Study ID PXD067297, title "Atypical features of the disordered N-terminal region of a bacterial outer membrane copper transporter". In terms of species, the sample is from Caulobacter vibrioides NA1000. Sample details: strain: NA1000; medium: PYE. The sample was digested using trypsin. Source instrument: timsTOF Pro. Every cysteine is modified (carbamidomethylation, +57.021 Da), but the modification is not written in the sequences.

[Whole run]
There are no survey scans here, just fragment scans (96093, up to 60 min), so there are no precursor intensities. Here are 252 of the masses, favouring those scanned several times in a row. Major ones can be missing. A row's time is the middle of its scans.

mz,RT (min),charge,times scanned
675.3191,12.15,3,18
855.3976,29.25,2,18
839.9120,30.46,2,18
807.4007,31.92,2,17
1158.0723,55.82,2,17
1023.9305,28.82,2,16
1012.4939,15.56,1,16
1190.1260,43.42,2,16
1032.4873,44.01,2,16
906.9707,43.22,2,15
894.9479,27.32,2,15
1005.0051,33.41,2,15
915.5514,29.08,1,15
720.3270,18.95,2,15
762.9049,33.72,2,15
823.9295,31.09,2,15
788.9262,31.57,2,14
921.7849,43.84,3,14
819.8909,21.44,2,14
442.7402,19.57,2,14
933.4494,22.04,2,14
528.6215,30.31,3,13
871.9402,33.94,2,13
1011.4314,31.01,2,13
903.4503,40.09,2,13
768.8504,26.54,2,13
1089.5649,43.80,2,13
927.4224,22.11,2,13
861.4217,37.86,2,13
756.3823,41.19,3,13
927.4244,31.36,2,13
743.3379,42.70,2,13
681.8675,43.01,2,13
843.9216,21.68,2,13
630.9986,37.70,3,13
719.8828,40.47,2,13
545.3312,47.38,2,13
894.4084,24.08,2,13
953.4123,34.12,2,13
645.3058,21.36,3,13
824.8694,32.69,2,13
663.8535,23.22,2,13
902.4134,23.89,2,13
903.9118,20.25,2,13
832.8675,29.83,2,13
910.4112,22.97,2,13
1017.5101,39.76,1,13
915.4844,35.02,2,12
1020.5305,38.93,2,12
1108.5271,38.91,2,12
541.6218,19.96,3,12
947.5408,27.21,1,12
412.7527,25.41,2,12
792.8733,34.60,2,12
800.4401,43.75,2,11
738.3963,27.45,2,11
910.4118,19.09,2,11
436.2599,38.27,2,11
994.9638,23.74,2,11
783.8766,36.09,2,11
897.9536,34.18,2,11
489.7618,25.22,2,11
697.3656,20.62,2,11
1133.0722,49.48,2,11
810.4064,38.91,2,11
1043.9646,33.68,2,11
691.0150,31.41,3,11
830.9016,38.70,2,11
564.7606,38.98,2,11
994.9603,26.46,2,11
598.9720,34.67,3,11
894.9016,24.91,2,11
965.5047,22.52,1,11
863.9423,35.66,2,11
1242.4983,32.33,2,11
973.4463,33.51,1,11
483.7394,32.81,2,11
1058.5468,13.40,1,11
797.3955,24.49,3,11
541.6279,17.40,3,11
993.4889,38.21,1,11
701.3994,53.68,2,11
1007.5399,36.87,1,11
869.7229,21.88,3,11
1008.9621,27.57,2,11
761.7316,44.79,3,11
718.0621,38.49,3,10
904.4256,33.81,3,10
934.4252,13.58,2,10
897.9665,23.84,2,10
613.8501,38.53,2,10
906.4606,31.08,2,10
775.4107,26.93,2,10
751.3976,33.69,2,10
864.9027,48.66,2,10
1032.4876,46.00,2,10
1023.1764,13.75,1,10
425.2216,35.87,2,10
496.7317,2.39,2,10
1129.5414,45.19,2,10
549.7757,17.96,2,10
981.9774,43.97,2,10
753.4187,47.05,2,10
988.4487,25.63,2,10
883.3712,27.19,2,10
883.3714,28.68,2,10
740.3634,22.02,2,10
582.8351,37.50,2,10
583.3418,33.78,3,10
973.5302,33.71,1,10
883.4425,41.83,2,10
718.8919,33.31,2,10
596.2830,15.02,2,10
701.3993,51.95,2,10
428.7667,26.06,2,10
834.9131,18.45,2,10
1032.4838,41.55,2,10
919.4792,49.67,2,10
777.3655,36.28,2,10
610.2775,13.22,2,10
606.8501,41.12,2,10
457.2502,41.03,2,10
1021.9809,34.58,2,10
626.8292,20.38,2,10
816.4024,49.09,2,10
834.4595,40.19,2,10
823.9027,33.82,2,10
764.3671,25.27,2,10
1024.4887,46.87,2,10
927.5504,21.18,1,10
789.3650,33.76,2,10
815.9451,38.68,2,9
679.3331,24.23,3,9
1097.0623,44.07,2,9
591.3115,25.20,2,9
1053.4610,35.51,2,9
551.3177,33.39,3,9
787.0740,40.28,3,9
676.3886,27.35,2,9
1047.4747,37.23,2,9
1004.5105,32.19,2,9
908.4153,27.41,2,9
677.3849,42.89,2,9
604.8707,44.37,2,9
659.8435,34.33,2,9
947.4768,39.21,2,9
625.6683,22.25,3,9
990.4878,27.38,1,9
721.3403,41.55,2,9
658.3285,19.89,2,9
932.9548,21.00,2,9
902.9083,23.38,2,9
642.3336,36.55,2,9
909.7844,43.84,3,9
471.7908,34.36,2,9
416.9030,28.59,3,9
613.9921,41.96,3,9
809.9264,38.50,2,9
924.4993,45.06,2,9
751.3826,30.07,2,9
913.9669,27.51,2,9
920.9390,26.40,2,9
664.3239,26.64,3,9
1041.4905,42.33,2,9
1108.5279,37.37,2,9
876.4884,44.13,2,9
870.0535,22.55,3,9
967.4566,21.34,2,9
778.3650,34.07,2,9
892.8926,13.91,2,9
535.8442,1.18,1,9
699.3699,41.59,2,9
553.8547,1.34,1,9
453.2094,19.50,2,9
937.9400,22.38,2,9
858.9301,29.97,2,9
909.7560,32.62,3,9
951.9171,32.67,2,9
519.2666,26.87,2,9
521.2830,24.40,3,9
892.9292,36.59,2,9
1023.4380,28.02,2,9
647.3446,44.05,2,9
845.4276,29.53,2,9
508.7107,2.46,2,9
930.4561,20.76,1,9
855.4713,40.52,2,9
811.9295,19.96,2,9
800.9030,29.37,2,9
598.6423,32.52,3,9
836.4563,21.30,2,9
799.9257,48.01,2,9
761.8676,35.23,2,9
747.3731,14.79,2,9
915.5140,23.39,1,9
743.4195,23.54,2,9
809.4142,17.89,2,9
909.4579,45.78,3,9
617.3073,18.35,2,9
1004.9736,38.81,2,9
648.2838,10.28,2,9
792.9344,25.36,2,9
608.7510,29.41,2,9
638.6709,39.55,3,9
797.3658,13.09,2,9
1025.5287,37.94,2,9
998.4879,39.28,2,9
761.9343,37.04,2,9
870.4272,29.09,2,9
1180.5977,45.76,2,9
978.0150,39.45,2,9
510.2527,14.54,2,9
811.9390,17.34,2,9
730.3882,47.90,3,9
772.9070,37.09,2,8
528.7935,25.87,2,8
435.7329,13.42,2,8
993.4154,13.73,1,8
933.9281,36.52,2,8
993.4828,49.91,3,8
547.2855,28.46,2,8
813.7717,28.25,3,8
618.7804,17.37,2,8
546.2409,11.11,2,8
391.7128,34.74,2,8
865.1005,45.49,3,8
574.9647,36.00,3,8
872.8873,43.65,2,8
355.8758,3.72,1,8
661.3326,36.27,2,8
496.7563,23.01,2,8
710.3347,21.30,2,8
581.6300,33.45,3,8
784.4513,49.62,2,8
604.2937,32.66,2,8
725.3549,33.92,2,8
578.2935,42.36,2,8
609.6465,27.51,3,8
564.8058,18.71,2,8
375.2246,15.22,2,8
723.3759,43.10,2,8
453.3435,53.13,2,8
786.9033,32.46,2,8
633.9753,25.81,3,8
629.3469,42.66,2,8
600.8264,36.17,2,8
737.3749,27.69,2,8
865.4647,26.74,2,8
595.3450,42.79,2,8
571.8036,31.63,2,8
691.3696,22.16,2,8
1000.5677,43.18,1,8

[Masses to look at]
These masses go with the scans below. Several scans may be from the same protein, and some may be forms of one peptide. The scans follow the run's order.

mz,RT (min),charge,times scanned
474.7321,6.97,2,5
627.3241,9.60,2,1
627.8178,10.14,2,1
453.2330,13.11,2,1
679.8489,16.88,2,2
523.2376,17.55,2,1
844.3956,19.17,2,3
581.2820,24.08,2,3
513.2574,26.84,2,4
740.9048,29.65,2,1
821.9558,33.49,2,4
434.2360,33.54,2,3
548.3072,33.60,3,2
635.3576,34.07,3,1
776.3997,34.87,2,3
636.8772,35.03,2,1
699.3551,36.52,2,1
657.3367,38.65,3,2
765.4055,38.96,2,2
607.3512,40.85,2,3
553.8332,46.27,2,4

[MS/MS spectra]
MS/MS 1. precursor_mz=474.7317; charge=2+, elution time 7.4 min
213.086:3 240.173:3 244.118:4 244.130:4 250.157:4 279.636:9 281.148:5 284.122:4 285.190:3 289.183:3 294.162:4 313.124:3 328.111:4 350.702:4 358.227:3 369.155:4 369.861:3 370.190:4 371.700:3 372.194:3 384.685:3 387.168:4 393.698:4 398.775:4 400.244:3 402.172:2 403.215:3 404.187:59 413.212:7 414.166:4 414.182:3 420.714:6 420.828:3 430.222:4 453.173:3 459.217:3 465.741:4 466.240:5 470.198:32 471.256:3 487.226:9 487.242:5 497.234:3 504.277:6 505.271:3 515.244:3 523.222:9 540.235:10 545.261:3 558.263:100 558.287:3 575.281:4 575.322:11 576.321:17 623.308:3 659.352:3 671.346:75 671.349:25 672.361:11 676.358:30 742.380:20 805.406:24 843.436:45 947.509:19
Putative peptide: none found

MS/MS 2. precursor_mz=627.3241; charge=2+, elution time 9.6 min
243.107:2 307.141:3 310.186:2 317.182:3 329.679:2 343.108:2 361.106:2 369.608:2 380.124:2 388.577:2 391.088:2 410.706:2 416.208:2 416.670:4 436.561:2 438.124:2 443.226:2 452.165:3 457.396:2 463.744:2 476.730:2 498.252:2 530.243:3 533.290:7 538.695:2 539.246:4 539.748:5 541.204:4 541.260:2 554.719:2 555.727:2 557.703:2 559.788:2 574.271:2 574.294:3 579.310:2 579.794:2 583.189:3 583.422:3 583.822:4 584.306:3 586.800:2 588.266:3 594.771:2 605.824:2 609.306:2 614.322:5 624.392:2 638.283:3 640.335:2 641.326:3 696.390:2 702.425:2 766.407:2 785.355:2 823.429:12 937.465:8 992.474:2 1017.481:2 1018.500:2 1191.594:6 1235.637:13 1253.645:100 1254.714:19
Putative peptide: STKNGAVSYQAK (confidence 0.90)
From: Aminoacyl-histidine dipeptidase (CCNA_03127, A0A0H3CE08)
What each peak is:
ion	m/z
b(3)	317.18
b(7)++	329.68
y(10)++	533.29
y(11)++	583.82
b(7)-H2O	640.34
b(7)-NH3	641.33
y(7)	766.41
y(8)	823.43
y(9)	937.47
b(10)-H2O	1018.50
precursor	1253.65

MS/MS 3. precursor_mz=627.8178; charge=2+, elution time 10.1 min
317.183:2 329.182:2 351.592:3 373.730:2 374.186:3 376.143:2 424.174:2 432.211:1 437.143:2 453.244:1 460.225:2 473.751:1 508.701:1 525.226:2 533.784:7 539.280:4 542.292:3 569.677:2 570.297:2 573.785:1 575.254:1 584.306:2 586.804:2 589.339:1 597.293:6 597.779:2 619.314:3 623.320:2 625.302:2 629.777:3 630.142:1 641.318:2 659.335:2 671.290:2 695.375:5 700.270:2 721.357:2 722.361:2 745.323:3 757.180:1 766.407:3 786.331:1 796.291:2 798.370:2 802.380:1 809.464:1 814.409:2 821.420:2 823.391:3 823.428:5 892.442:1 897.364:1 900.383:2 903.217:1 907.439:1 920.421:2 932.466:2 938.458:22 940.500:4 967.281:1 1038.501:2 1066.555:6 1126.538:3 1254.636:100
Against scan 2, the neutral mass is about 0.99 Da heavier. Recurring here: that scan's b(3), y(7) and y(8). Shifted by that mass, divided by the ion's charge: scan 2's y(9) to 938.46, y(10)++ to 533.78, y(11)++ to 584.31.
Putative peptide: STKN(+0.98)GAVSYQAK (confidence 0.99)
From: Aminoacyl-histidine dipeptidase (CCNA_03127, A0A0H3CE08)
What each peak is:
ion	m/z
b(3)	317.18
y(3)-NH3	329.18
b(4)	432.21
y(10)++	533.78
y(11)++	584.31
precursor-NH3++	619.31
b(7)-H2O	641.32
b(7)	659.34
y(6)	695.38
y(7)	766.41
y(8)	823.43
y(9)	938.46
y(10)	1066.56
precursor	1254.64

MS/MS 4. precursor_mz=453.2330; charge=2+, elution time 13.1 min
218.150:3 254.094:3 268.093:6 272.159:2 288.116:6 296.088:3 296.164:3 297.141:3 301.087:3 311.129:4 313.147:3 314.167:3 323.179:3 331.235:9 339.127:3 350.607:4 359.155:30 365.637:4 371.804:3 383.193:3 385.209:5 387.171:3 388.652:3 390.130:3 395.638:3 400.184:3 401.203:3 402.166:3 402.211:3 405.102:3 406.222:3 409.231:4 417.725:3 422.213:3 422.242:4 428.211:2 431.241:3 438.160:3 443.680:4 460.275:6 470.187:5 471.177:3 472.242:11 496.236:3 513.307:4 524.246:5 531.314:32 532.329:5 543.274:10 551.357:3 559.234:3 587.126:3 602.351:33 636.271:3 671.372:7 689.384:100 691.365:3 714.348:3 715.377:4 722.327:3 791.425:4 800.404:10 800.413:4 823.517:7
Putative peptide: SESAAELAK (confidence 0.99)
From: Aminoacyl-histidine dipeptidase (CCNA_03127, A0A0H3CE08)
What each peak is:
ion	m/z
y(2)	218.15
y(3)	331.24
internal ESAA	359.16
internal AAEL	385.21
y(8)-NH3++	401.20
y(4)	460.28
y(5)-H2O	513.31
y(5)	531.31
y(6)	602.35
y(7)-H2O	671.37
y(7)	689.38
y(8)-H2O	800.41

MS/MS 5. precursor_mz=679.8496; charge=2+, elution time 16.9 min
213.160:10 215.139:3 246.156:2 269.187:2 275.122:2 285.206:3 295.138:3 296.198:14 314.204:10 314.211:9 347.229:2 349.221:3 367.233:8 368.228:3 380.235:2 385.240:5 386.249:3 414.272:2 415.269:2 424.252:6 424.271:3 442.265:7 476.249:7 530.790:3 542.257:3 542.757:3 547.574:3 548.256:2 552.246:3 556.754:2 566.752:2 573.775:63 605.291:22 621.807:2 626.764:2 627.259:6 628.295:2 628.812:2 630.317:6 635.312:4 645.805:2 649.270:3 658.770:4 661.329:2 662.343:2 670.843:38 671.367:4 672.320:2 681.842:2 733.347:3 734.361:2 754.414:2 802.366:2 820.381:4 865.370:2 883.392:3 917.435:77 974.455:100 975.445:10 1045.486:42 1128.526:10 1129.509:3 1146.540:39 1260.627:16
Putative peptide: VLTAGPSQEETAR (confidence 0.99)
From: tRNA dimethylallyltransferase (miaA, B8GXU1)
What each peak is:
ion	m/z
b(2)	213.16
internal LT	215.14
y(2)	246.16
b(3)-H2O	296.20
b(3)	314.20
b(4)-H2O	367.23
b(4)	385.24
a(5)	414.27
b(5)-H2O	424.25
b(5)	442.27
y(4)	476.25
y(11)++	573.78
y(5)	605.29
y(12)-NH3++	621.81
y(12)++	630.32
precursor-H2O++	670.84
y(6)	733.35
b(8)	754.41
y(7)-H2O	802.37
y(7)	820.38
y(8)	917.44
y(9)	974.46
y(10)	1045.49
y(11)-H2O	1128.53
y(11)-NH3	1129.51
y(11)	1146.54

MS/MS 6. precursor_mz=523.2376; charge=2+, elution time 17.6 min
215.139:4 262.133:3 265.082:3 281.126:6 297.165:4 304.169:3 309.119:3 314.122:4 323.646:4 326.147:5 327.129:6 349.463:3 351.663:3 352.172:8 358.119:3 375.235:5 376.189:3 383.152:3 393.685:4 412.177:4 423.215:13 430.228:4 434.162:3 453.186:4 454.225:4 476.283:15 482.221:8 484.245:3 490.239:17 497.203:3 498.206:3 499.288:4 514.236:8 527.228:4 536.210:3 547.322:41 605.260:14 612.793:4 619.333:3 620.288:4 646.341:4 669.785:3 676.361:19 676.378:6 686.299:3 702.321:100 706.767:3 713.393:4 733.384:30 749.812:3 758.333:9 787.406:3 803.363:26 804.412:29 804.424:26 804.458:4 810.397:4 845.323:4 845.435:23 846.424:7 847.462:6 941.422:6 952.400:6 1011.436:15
Putative peptide: NQTPDWER (confidence 0.99)
From: tRNA dimethylallyltransferase (miaA, B8GXU1)
What each peak is:
ion	m/z
b(3)-H2O	326.15
b(3)-NH3	327.13
y(5)++	351.66
y(3)	490.24
precursor-H2O++	514.24
y(4)	605.26
y(5)	702.32
y(6)	803.36
Apparently also in the isolation window: ELAGEATVTR [z=2] - y(3) 375.24, y(4) 476.28, y(5) 547.32, y(6) 676.36, y(7) 733.38, y(8) 804.42

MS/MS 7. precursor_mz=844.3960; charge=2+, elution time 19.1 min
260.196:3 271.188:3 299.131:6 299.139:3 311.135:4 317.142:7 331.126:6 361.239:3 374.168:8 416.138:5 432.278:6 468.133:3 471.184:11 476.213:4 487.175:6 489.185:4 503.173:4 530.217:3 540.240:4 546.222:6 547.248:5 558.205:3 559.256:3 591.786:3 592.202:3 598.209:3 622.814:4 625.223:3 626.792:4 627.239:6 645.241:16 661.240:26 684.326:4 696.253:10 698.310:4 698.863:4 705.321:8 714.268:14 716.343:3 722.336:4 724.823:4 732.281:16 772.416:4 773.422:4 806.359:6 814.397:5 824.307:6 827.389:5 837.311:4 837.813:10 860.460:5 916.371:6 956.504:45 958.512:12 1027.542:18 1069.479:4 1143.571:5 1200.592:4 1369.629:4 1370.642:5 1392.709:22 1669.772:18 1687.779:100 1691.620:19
Putative peptide: ASSAGDGDAPSPNEATLK (confidence 0.99)
From: TIGR02594 family protein (CCNA_03348, A0A0H3CBC8)
What each peak is:
ion	m/z
y(2)	260.20
b(4)-H2O	299.13
b(4)	317.14
internal SAGD	331.13
y(3)	361.24
b(5)	374.17
y(4)	432.28
b(6)-H2O	471.18
b(6)	489.19
b(7)	546.22
y(12)-NH3++	591.79
b(8)	661.24
b(9)-H2O	714.27
b(9)	732.28
y(7)	772.42
b(11)	916.37
y(9)	956.50
y(10)	1027.54
precursor	1687.78

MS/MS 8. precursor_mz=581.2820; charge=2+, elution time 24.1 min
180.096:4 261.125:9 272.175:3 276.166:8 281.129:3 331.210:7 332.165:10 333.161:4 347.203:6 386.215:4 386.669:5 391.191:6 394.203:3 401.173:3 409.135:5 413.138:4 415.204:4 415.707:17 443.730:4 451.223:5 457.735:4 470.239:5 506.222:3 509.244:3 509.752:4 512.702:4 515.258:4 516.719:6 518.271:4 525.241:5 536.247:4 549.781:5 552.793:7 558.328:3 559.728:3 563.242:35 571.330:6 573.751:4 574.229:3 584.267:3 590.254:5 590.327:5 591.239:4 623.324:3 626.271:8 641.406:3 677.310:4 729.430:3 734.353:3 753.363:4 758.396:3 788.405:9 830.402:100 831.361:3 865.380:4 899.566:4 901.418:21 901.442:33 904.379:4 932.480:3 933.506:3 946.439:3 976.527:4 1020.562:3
Putative peptide: LM(+15.99)APGIGDDTR (confidence 0.99)
From: Aminoacyl-histidine dipeptidase (CCNA_03127, A0A0H3CE08)
What each peak is:
ion	m/z
b(2)	261.13
y(2)	276.17
b(3)	332.17
y(3)	391.19
y(8)++	415.71
y(9)++	451.22
y(4)	506.22
y(5)	563.24
b(8)-H2O	753.36
y(8)	830.40
y(9)	901.44

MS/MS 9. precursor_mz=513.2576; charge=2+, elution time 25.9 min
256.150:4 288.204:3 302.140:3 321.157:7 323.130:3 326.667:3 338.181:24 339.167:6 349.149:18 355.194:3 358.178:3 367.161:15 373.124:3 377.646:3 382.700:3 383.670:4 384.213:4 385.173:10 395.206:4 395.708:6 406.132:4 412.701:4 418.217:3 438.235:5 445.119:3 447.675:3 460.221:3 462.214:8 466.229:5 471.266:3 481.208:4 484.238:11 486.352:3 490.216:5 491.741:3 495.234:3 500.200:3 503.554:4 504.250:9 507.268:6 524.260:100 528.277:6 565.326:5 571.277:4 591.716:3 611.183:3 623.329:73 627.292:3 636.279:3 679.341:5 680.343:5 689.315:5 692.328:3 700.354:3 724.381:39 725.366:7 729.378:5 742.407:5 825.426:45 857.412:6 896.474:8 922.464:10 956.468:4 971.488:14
Putative peptide: EATTVWYR (confidence 0.99)
From: ArsR-family transcriptional regulator (CCNA_02957, A0A0H3CDJ3)
What each peak is:
ion	m/z
b(3)	302.14
y(2)-NH3	321.16
y(2)	338.18
b(4)-H2O	385.17
b(5)-H2O	484.24
precursor-H2O++	504.25
y(3)	524.26
y(4)	623.33
y(5)	724.38
y(6)	825.43
y(7)	896.47

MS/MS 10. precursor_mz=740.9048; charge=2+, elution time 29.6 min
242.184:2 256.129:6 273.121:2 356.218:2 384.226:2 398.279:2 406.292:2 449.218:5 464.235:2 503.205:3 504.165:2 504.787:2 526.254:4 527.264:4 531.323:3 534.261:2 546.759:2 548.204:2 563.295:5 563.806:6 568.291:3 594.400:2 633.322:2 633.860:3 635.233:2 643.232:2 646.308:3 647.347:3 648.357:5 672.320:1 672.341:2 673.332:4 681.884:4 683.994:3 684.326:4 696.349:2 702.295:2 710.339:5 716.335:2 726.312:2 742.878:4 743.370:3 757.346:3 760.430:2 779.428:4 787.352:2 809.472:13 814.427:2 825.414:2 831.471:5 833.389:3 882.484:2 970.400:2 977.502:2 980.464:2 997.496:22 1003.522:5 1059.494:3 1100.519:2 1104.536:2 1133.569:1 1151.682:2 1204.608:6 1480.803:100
Putative peptide: EILKPLDPEAEAR (confidence 0.90)
From: tRNA dimethylallyltransferase (miaA, B8GXU1)
What each peak is:
ion	m/z
b(3)	356.22
y(10)++	563.30
y(6)	672.34
y(7)	787.35
b(7)	809.47
y(9)-NH3	980.46
y(9)	997.50
precursor	1480.80
Apparently also in the isolation window: FQAEGDALLASNSR [z=2] - y(5) 534.26, y(6) 647.35, y(7) 760.43, y(8) 831.47

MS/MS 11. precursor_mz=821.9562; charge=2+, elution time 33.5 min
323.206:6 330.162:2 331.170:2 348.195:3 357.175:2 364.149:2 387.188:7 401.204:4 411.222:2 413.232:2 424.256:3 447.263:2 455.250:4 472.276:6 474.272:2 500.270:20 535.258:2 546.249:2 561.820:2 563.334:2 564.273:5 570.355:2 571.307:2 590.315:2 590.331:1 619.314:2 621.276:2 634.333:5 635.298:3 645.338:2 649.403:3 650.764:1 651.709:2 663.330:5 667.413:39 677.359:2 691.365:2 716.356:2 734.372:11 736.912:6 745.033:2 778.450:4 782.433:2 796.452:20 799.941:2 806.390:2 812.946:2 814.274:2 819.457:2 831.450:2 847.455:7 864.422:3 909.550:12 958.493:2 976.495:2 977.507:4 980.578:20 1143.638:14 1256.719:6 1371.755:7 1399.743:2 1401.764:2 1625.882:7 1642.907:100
Putative peptide: AVTDLYAIEPPKTPK (confidence 0.99)
From: Aminoacyl-histidine dipeptidase (CCNA_03127, A0A0H3CE08)
What each peak is:
ion	m/z
internal PPK	323.21
b(4)	387.19
internal AIEP	411.22
internal PPKT	424.26
a(5)	472.28
b(5)	500.27
y(5)	570.36
y(6)-H2O	649.40
b(6)	663.33
y(6)	667.41
b(13)-H2O++	691.37
b(7)-H2O	716.36
b(7)	734.37
y(13)++	736.91
y(7)-H2O	778.45
y(7)	796.45
precursor-H2O++	812.95
a(8)	819.46
b(8)	847.46
y(8)	909.55
b(9)-H2O	958.49
b(9)	976.50
y(9)	980.58
y(10)	1143.64
y(11)	1256.72
y(12)	1371.76
b(13)	1399.74
precursor	1642.91

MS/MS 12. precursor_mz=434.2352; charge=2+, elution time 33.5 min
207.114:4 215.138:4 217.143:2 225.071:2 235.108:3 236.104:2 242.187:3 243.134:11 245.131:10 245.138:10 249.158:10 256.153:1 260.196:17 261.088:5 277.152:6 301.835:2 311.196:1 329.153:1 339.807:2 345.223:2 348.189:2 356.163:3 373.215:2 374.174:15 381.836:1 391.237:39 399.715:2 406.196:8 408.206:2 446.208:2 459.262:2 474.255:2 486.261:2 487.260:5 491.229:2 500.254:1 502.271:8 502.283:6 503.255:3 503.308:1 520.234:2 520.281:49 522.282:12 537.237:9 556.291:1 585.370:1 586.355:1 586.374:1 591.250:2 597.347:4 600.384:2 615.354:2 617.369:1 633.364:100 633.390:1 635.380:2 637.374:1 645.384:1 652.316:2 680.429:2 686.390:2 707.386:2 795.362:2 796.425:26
Putative peptide: AYLEMLK (confidence 0.99)
From: Aminoacyl-histidine dipeptidase (CCNA_03127, A0A0H3CE08)
What each peak is:
ion	m/z
a(2)	207.11
internal LE-CO	215.14
b(2)	235.11
y(2)-H2O	242.19
internal LE	243.13
internal ML	245.13
internal YL-CO	249.16
y(2)	260.20
internal EM	261.09
internal YL	277.15
b(3)	348.19
internal LEM-H2O	356.16
internal LEM	374.17
y(3)	391.24
internal YLE	406.20
internal LEML	487.26
y(4)-H2O	502.27
y(4)-NH3	503.26
y(4)	520.28
internal YLEM	537.24
y(5)-H2O	615.35
y(5)	633.36
y(6)	796.43

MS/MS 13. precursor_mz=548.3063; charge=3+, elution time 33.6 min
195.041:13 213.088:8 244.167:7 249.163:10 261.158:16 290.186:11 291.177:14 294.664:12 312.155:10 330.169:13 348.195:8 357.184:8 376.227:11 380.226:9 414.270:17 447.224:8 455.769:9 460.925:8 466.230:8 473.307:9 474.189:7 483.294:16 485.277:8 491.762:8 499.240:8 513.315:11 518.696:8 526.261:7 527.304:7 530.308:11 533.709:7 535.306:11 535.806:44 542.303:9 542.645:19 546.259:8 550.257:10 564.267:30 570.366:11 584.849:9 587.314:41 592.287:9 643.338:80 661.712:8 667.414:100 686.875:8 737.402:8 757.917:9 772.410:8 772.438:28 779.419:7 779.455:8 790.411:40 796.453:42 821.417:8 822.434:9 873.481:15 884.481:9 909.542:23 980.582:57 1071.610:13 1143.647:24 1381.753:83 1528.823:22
Same neutral mass as scan 11, in a different charge state and at about the same time. The peaks in common include that scan's y(5), y(6), y(7), y(8), y(9) and y(10).
Putative peptide: AVTDLYAIEPPKTPK (confidence 0.99)
From: Aminoacyl-histidine dipeptidase (CCNA_03127, A0A0H3CE08)
What each peak is:
ion	m/z
y(2)	244.17
internal TDL-H2O	312.16
internal TDL	330.17
internal LYA	348.20
y(4)	473.31
precursor-H2O+++	542.30
y(5)	570.37
y(6)	667.41
y(7)-NH3	779.42
y(7)	796.45
y(8)	909.54
y(9)	980.58
y(10)	1143.65
b(13)-H2O	1381.75

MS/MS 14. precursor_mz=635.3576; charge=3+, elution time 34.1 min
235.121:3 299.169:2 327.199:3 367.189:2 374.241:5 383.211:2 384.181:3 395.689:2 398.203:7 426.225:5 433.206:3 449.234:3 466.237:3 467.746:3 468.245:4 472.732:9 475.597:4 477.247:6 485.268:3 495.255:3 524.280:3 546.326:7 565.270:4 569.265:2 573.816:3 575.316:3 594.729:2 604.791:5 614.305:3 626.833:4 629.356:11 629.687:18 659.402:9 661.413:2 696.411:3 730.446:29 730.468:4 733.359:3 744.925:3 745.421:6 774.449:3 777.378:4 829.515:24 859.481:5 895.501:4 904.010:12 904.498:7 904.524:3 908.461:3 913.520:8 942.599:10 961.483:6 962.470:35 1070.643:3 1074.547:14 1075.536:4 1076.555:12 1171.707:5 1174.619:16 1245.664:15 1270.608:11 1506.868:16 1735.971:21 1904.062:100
Putative peptide: PAGATPHTTQIVALTAGAVK (confidence 0.99)
From: Aminoacyl-histidine dipeptidase (CCNA_03127, A0A0H3CE08)
What each peak is:
ion	m/z
internal PH	235.12
internal AGAV	299.17
b(8)++	367.19
y(4)	374.24
b(5)	398.20
b(10)-H2O++	472.73
b(6)-H2O	477.25
b(6)	495.26
y(6)	546.33
internal PHTTQ	565.27
b(7)-H2O	614.31
precursor-H2O+++	629.36
precursor-NH3+++	629.69
y(7)	659.40
y(14)-H2O++	696.41
y(8)	730.45
b(8)	733.36
y(15)-H2O++	744.93
y(15)-NH3++	745.42
y(9)	829.52
y(18)-H2O++	859.48
y(19)-NH3++	895.50
y(19)++	904.01
y(10)	942.60
b(10)	962.47
y(11)	1070.64
y(12)	1171.71
b(12)	1174.62
b(13)	1245.66
y(15)	1506.87
y(18)	1735.97
precursor	1904.06

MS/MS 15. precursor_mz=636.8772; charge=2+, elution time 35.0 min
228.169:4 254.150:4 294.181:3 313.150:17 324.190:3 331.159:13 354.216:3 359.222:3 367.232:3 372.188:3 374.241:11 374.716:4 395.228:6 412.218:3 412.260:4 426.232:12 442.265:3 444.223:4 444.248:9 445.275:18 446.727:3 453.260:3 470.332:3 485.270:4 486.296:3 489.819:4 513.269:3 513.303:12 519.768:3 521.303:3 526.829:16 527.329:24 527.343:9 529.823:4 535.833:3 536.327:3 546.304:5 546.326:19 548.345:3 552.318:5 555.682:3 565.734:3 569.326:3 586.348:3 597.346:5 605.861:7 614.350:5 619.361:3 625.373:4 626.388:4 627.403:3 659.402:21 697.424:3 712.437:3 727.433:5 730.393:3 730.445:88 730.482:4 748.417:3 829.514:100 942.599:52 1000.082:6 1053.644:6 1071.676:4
Relative to scan 14, this peptide measures about 631.31 Da lighter. Recurring here: scan 14's y(4), y(6), y(7), y(8), y(9) and y(10). Moved by the same mass: scan 14's b(10) to 331.16 (b(3) here), b(13) to 614.35 (b(6) here).
Putative peptide: TTQIVALTAGAVK (confidence 0.99)
From: Aminoacyl-histidine dipeptidase (CCNA_03127, A0A0H3CE08)
What each peak is:
ion	m/z
y(2)-H2O	228.17
b(3)-H2O	313.15
b(3)	331.16
y(4)	374.24
b(4)-H2O	426.23
internal TQIV	442.27
b(4)	444.25
y(5)	445.28
y(11)-H2O++	526.83
y(11)++	535.83
y(6)	546.33
y(12)++	586.35
b(6)	614.35
y(7)	659.40
y(8)-H2O	712.44
b(7)	727.43
y(8)	730.45
y(9)	829.51
y(10)	942.60
y(11)-NH3	1053.64

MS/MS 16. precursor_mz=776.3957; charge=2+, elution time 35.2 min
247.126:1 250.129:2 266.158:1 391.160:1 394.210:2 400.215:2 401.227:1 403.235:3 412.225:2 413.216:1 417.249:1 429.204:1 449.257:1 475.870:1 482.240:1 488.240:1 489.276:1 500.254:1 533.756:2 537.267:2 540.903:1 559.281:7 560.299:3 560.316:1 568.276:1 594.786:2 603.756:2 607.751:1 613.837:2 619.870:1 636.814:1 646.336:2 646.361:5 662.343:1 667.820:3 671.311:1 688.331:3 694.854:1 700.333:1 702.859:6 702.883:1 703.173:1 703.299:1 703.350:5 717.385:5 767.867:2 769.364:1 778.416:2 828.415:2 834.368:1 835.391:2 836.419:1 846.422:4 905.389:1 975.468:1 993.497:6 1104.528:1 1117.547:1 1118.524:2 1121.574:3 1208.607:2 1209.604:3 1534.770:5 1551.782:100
Putative peptide: FPVSQFEASAAQAAK (confidence 0.99)
From: ArsR-family transcriptional regulator (CCNA_02957, A0A0H3CDJ3)
What each peak is:
ion	m/z
y(4)-NH3	400.22
b(4)-H2O	413.22
y(4)	417.25
y(10)-H2O++	488.24
b(5)	559.28
y(7)	646.36
internal PVSQFE	688.33
y(14)++	702.86
y(8)	717.39
precursor-NH3++	767.87
y(9)-H2O	828.42
b(7)	835.39
y(9)	846.42
b(9)-H2O	975.47
y(10)	993.50
y(11)-NH3	1104.53
b(11)-H2O	1117.55
b(11)-NH3	1118.52
y(11)	1121.57
y(12)	1208.61
precursor	1551.78

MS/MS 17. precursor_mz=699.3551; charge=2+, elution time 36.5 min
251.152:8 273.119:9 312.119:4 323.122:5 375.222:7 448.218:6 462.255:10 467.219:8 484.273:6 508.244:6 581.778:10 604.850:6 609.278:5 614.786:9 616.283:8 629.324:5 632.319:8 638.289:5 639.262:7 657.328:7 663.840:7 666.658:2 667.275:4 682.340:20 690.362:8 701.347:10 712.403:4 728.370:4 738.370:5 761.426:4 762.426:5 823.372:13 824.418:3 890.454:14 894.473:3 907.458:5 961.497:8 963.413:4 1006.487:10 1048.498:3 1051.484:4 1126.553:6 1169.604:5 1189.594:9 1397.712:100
Putative peptide: AHALDEWIDVTK (confidence 0.99)
From: Aminoacyl-histidine dipeptidase (CCNA_03127, A0A0H3CE08)
What each peak is:
ion	m/z
y(4)	462.26
b(5)	508.24
y(11)++	663.84
precursor-H2O++	690.36
y(6)	761.43
b(7)	823.37
y(7)	890.45
b(9)	1051.48
y(10)	1189.59
precursor	1397.71

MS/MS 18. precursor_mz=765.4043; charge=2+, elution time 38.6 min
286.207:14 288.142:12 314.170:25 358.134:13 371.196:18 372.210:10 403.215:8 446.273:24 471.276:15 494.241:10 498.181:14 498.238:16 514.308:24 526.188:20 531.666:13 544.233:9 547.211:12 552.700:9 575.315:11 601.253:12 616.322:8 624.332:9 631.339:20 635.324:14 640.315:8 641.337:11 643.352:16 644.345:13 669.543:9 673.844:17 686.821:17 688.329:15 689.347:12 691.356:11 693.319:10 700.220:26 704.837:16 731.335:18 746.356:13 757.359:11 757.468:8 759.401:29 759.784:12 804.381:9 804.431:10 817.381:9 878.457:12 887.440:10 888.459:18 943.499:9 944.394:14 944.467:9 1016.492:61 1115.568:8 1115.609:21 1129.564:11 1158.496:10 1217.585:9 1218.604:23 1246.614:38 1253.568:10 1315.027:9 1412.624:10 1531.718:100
Putative peptide: LAVMVEQGALDEVR (confidence 0.90)
From: tRNA dimethylallyltransferase (miaA, B8GXU1)
What each peak is:
ion	m/z
y(7)-H2O++	371.20
b(5)	514.31
y(5)	631.34
b(6)	643.35
y(7)	759.40
y(9)	1016.49
y(10)	1115.57
y(11)	1246.61

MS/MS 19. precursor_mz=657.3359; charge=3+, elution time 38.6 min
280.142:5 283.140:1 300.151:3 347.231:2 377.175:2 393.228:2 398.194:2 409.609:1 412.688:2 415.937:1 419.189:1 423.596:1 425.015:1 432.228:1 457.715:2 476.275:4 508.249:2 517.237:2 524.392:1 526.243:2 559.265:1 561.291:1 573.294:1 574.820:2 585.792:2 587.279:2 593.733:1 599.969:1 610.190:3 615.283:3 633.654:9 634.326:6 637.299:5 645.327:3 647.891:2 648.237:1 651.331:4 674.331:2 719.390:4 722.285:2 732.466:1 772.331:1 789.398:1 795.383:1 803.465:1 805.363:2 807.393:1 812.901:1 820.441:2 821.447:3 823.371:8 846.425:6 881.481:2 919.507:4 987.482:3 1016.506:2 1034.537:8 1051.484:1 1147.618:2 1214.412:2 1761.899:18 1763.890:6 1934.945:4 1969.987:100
Relative to scan 17, this peptide measures about 572.29 Da heavier. The peaks in common include that scan's b(5), b(7) and b(9). Moved by the same mass: scan 17's y(4) to 1034.54 (y(9) here), y(10) to 1761.90 (y(15) here).
Putative peptide: AHALDEWIDVTKDESLK (confidence 0.99)
From: Aminoacyl-histidine dipeptidase (CCNA_03127, A0A0H3CE08)
What each peak is:
ion	m/z
b(3)	280.14
y(3)	347.23
b(4)	393.23
y(4)	476.28
b(5)	508.25
b(9)-H2O++	517.24
b(9)++	526.24
y(5)-H2O	573.29
y(16)+++	633.65
b(6)	637.30
precursor-H2O+++	651.33
y(6)	719.39
y(13)++	789.40
a(7)	795.38
b(7)-H2O	805.36
y(7)	820.44
b(7)	823.37
y(8)	919.51
y(9)-H2O	1016.51
y(9)	1034.54
b(9)	1051.48
y(10)	1147.62
y(15)	1761.90
precursor	1969.99

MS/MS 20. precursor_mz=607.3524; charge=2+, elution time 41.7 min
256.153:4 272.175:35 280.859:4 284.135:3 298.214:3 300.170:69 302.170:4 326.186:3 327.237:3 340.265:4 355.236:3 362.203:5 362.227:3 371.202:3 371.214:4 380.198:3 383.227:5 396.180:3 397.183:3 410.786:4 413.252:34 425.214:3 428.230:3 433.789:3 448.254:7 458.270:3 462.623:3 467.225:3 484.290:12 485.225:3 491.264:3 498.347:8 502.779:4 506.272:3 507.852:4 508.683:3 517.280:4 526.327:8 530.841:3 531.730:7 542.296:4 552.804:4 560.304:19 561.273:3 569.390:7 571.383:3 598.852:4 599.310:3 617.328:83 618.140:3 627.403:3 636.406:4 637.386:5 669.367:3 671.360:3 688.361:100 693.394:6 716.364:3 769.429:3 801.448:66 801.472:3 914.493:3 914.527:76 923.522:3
Putative peptide: IWLIAGPTASGK (confidence 0.99)
From: tRNA dimethylallyltransferase (miaA, B8GXU1)
What each peak is:
ion	m/z
a(2)	272.18
internal LIA	298.21
b(2)	300.17
internal LIAG	355.24
y(4)	362.20
b(3)	413.25
internal WLIA	484.29
y(6)-H2O	542.30
y(6)	560.30
y(7)-H2O	599.31
y(7)	617.33
y(8)	688.36
y(9)	801.45
y(10)	914.53
b(9)	923.52

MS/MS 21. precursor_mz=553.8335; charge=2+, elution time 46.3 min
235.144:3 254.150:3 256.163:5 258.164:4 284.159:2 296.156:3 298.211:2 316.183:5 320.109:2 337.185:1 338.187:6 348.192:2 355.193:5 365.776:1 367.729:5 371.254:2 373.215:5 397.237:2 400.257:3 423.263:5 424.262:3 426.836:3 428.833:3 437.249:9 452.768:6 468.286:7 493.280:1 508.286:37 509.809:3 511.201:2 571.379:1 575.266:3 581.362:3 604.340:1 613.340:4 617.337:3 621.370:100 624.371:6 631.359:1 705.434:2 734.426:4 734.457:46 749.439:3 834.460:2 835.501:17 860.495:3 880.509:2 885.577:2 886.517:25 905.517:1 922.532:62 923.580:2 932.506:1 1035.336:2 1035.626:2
Putative peptide: ALSTLLAYVR (confidence 0.99)
From: Aminoacyl-histidine dipeptidase (CCNA_03127, A0A0H3CE08)
What each peak is:
ion	m/z
b(3)-H2O	254.15
internal LLA	298.21
internal LAY	348.19
b(4)-H2O	355.19
y(6)++	367.73
y(3)	437.25
y(8)-H2O++	452.77
y(4)	508.29
b(6)-H2O	581.36
y(5)-NH3	604.34
y(5)	621.37
y(6)	734.46
y(7)	835.50
y(8)	922.53

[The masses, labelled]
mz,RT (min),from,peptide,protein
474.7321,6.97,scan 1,unassigned,-
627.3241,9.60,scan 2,STKNGAVSYQAK,Aminoacyl-histidine dipeptidase (A0A0H3CE08)
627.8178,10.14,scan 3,STKN(+0.98)GAVSYQAK,Aminoacyl-histidine dipeptidase (A0A0H3CE08)
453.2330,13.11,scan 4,SESAAELAK,Aminoacyl-histidine dipeptidase (A0A0H3CE08)
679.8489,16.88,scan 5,VLTAGPSQEETAR,miaA
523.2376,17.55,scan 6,NQTPDWER,miaA
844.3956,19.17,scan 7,ASSAGDGDAPSPNEATLK,TIGR02594 family protein (A0A0H3CBC8)
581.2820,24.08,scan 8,LM(+15.99)APGIGDDTR,Aminoacyl-histidine dipeptidase (A0A0H3CE08)
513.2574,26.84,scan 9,EATTVWYR,ArsR-family transcriptional regulator (A0A0H3CDJ3)
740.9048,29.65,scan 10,EILKPLDPEAEAR,miaA
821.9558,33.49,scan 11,AVTDLYAIEPPKTPK,Aminoacyl-histidine dipeptidase (A0A0H3CE08)
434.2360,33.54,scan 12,AYLEMLK,Aminoacyl-histidine dipeptidase (A0A0H3CE08)
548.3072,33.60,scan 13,AVTDLYAIEPPKTPK,Aminoacyl-histidine dipeptidase (A0A0H3CE08)
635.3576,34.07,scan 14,PAGATPHTTQIVALTAGAVK,Aminoacyl-histidine dipeptidase (A0A0H3CE08)
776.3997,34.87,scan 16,FPVSQFEASAAQAAK,ArsR-family transcriptional regulator (A0A0H3CDJ3)
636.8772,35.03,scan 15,TTQIVALTAGAVK,Aminoacyl-histidine dipeptidase (A0A0H3CE08)
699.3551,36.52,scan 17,AHALDEWIDVTK,Aminoacyl-histidine dipeptidase (A0A0H3CE08)
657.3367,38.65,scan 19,AHALDEWIDVTKDESLK,Aminoacyl-histidine dipeptidase (A0A0H3CE08)
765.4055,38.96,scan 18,LAVMVEQGALDEVR,miaA
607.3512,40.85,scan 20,IWLIAGPTASGK,miaA
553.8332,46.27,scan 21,ALSTLLAYVR,Aminoacyl-histidine dipeptidase (A0A0H3CE08)

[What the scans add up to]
- Scans 2, 3, 4, 8, 11, 12, 13, 14, 15, 17, 19 and 21: 10 peptides of Aminoacyl-histidine dipeptidase (CCNA_03127, A0A0H3CE08). These scans cover residues 79-85, 141-161, 255-269, 298-306, 327-338, 344-363 and 400-416 of its 432 residues.
- Scans 5, 6, 10, 18 and 20: 5 peptides of tRNA dimethylallyltransferase (miaA, B8GXU1). These scans cover residues 11-22, 51-63, 146-158, 217-230 and 286-293 of its 296 residues.
- Scans 9 and 16: 2 peptides of ArsR-family transcriptional regulator (CCNA_02957, A0A0H3CDJ3). These scans cover residues 7-21 and 77-84 of its 120 residues.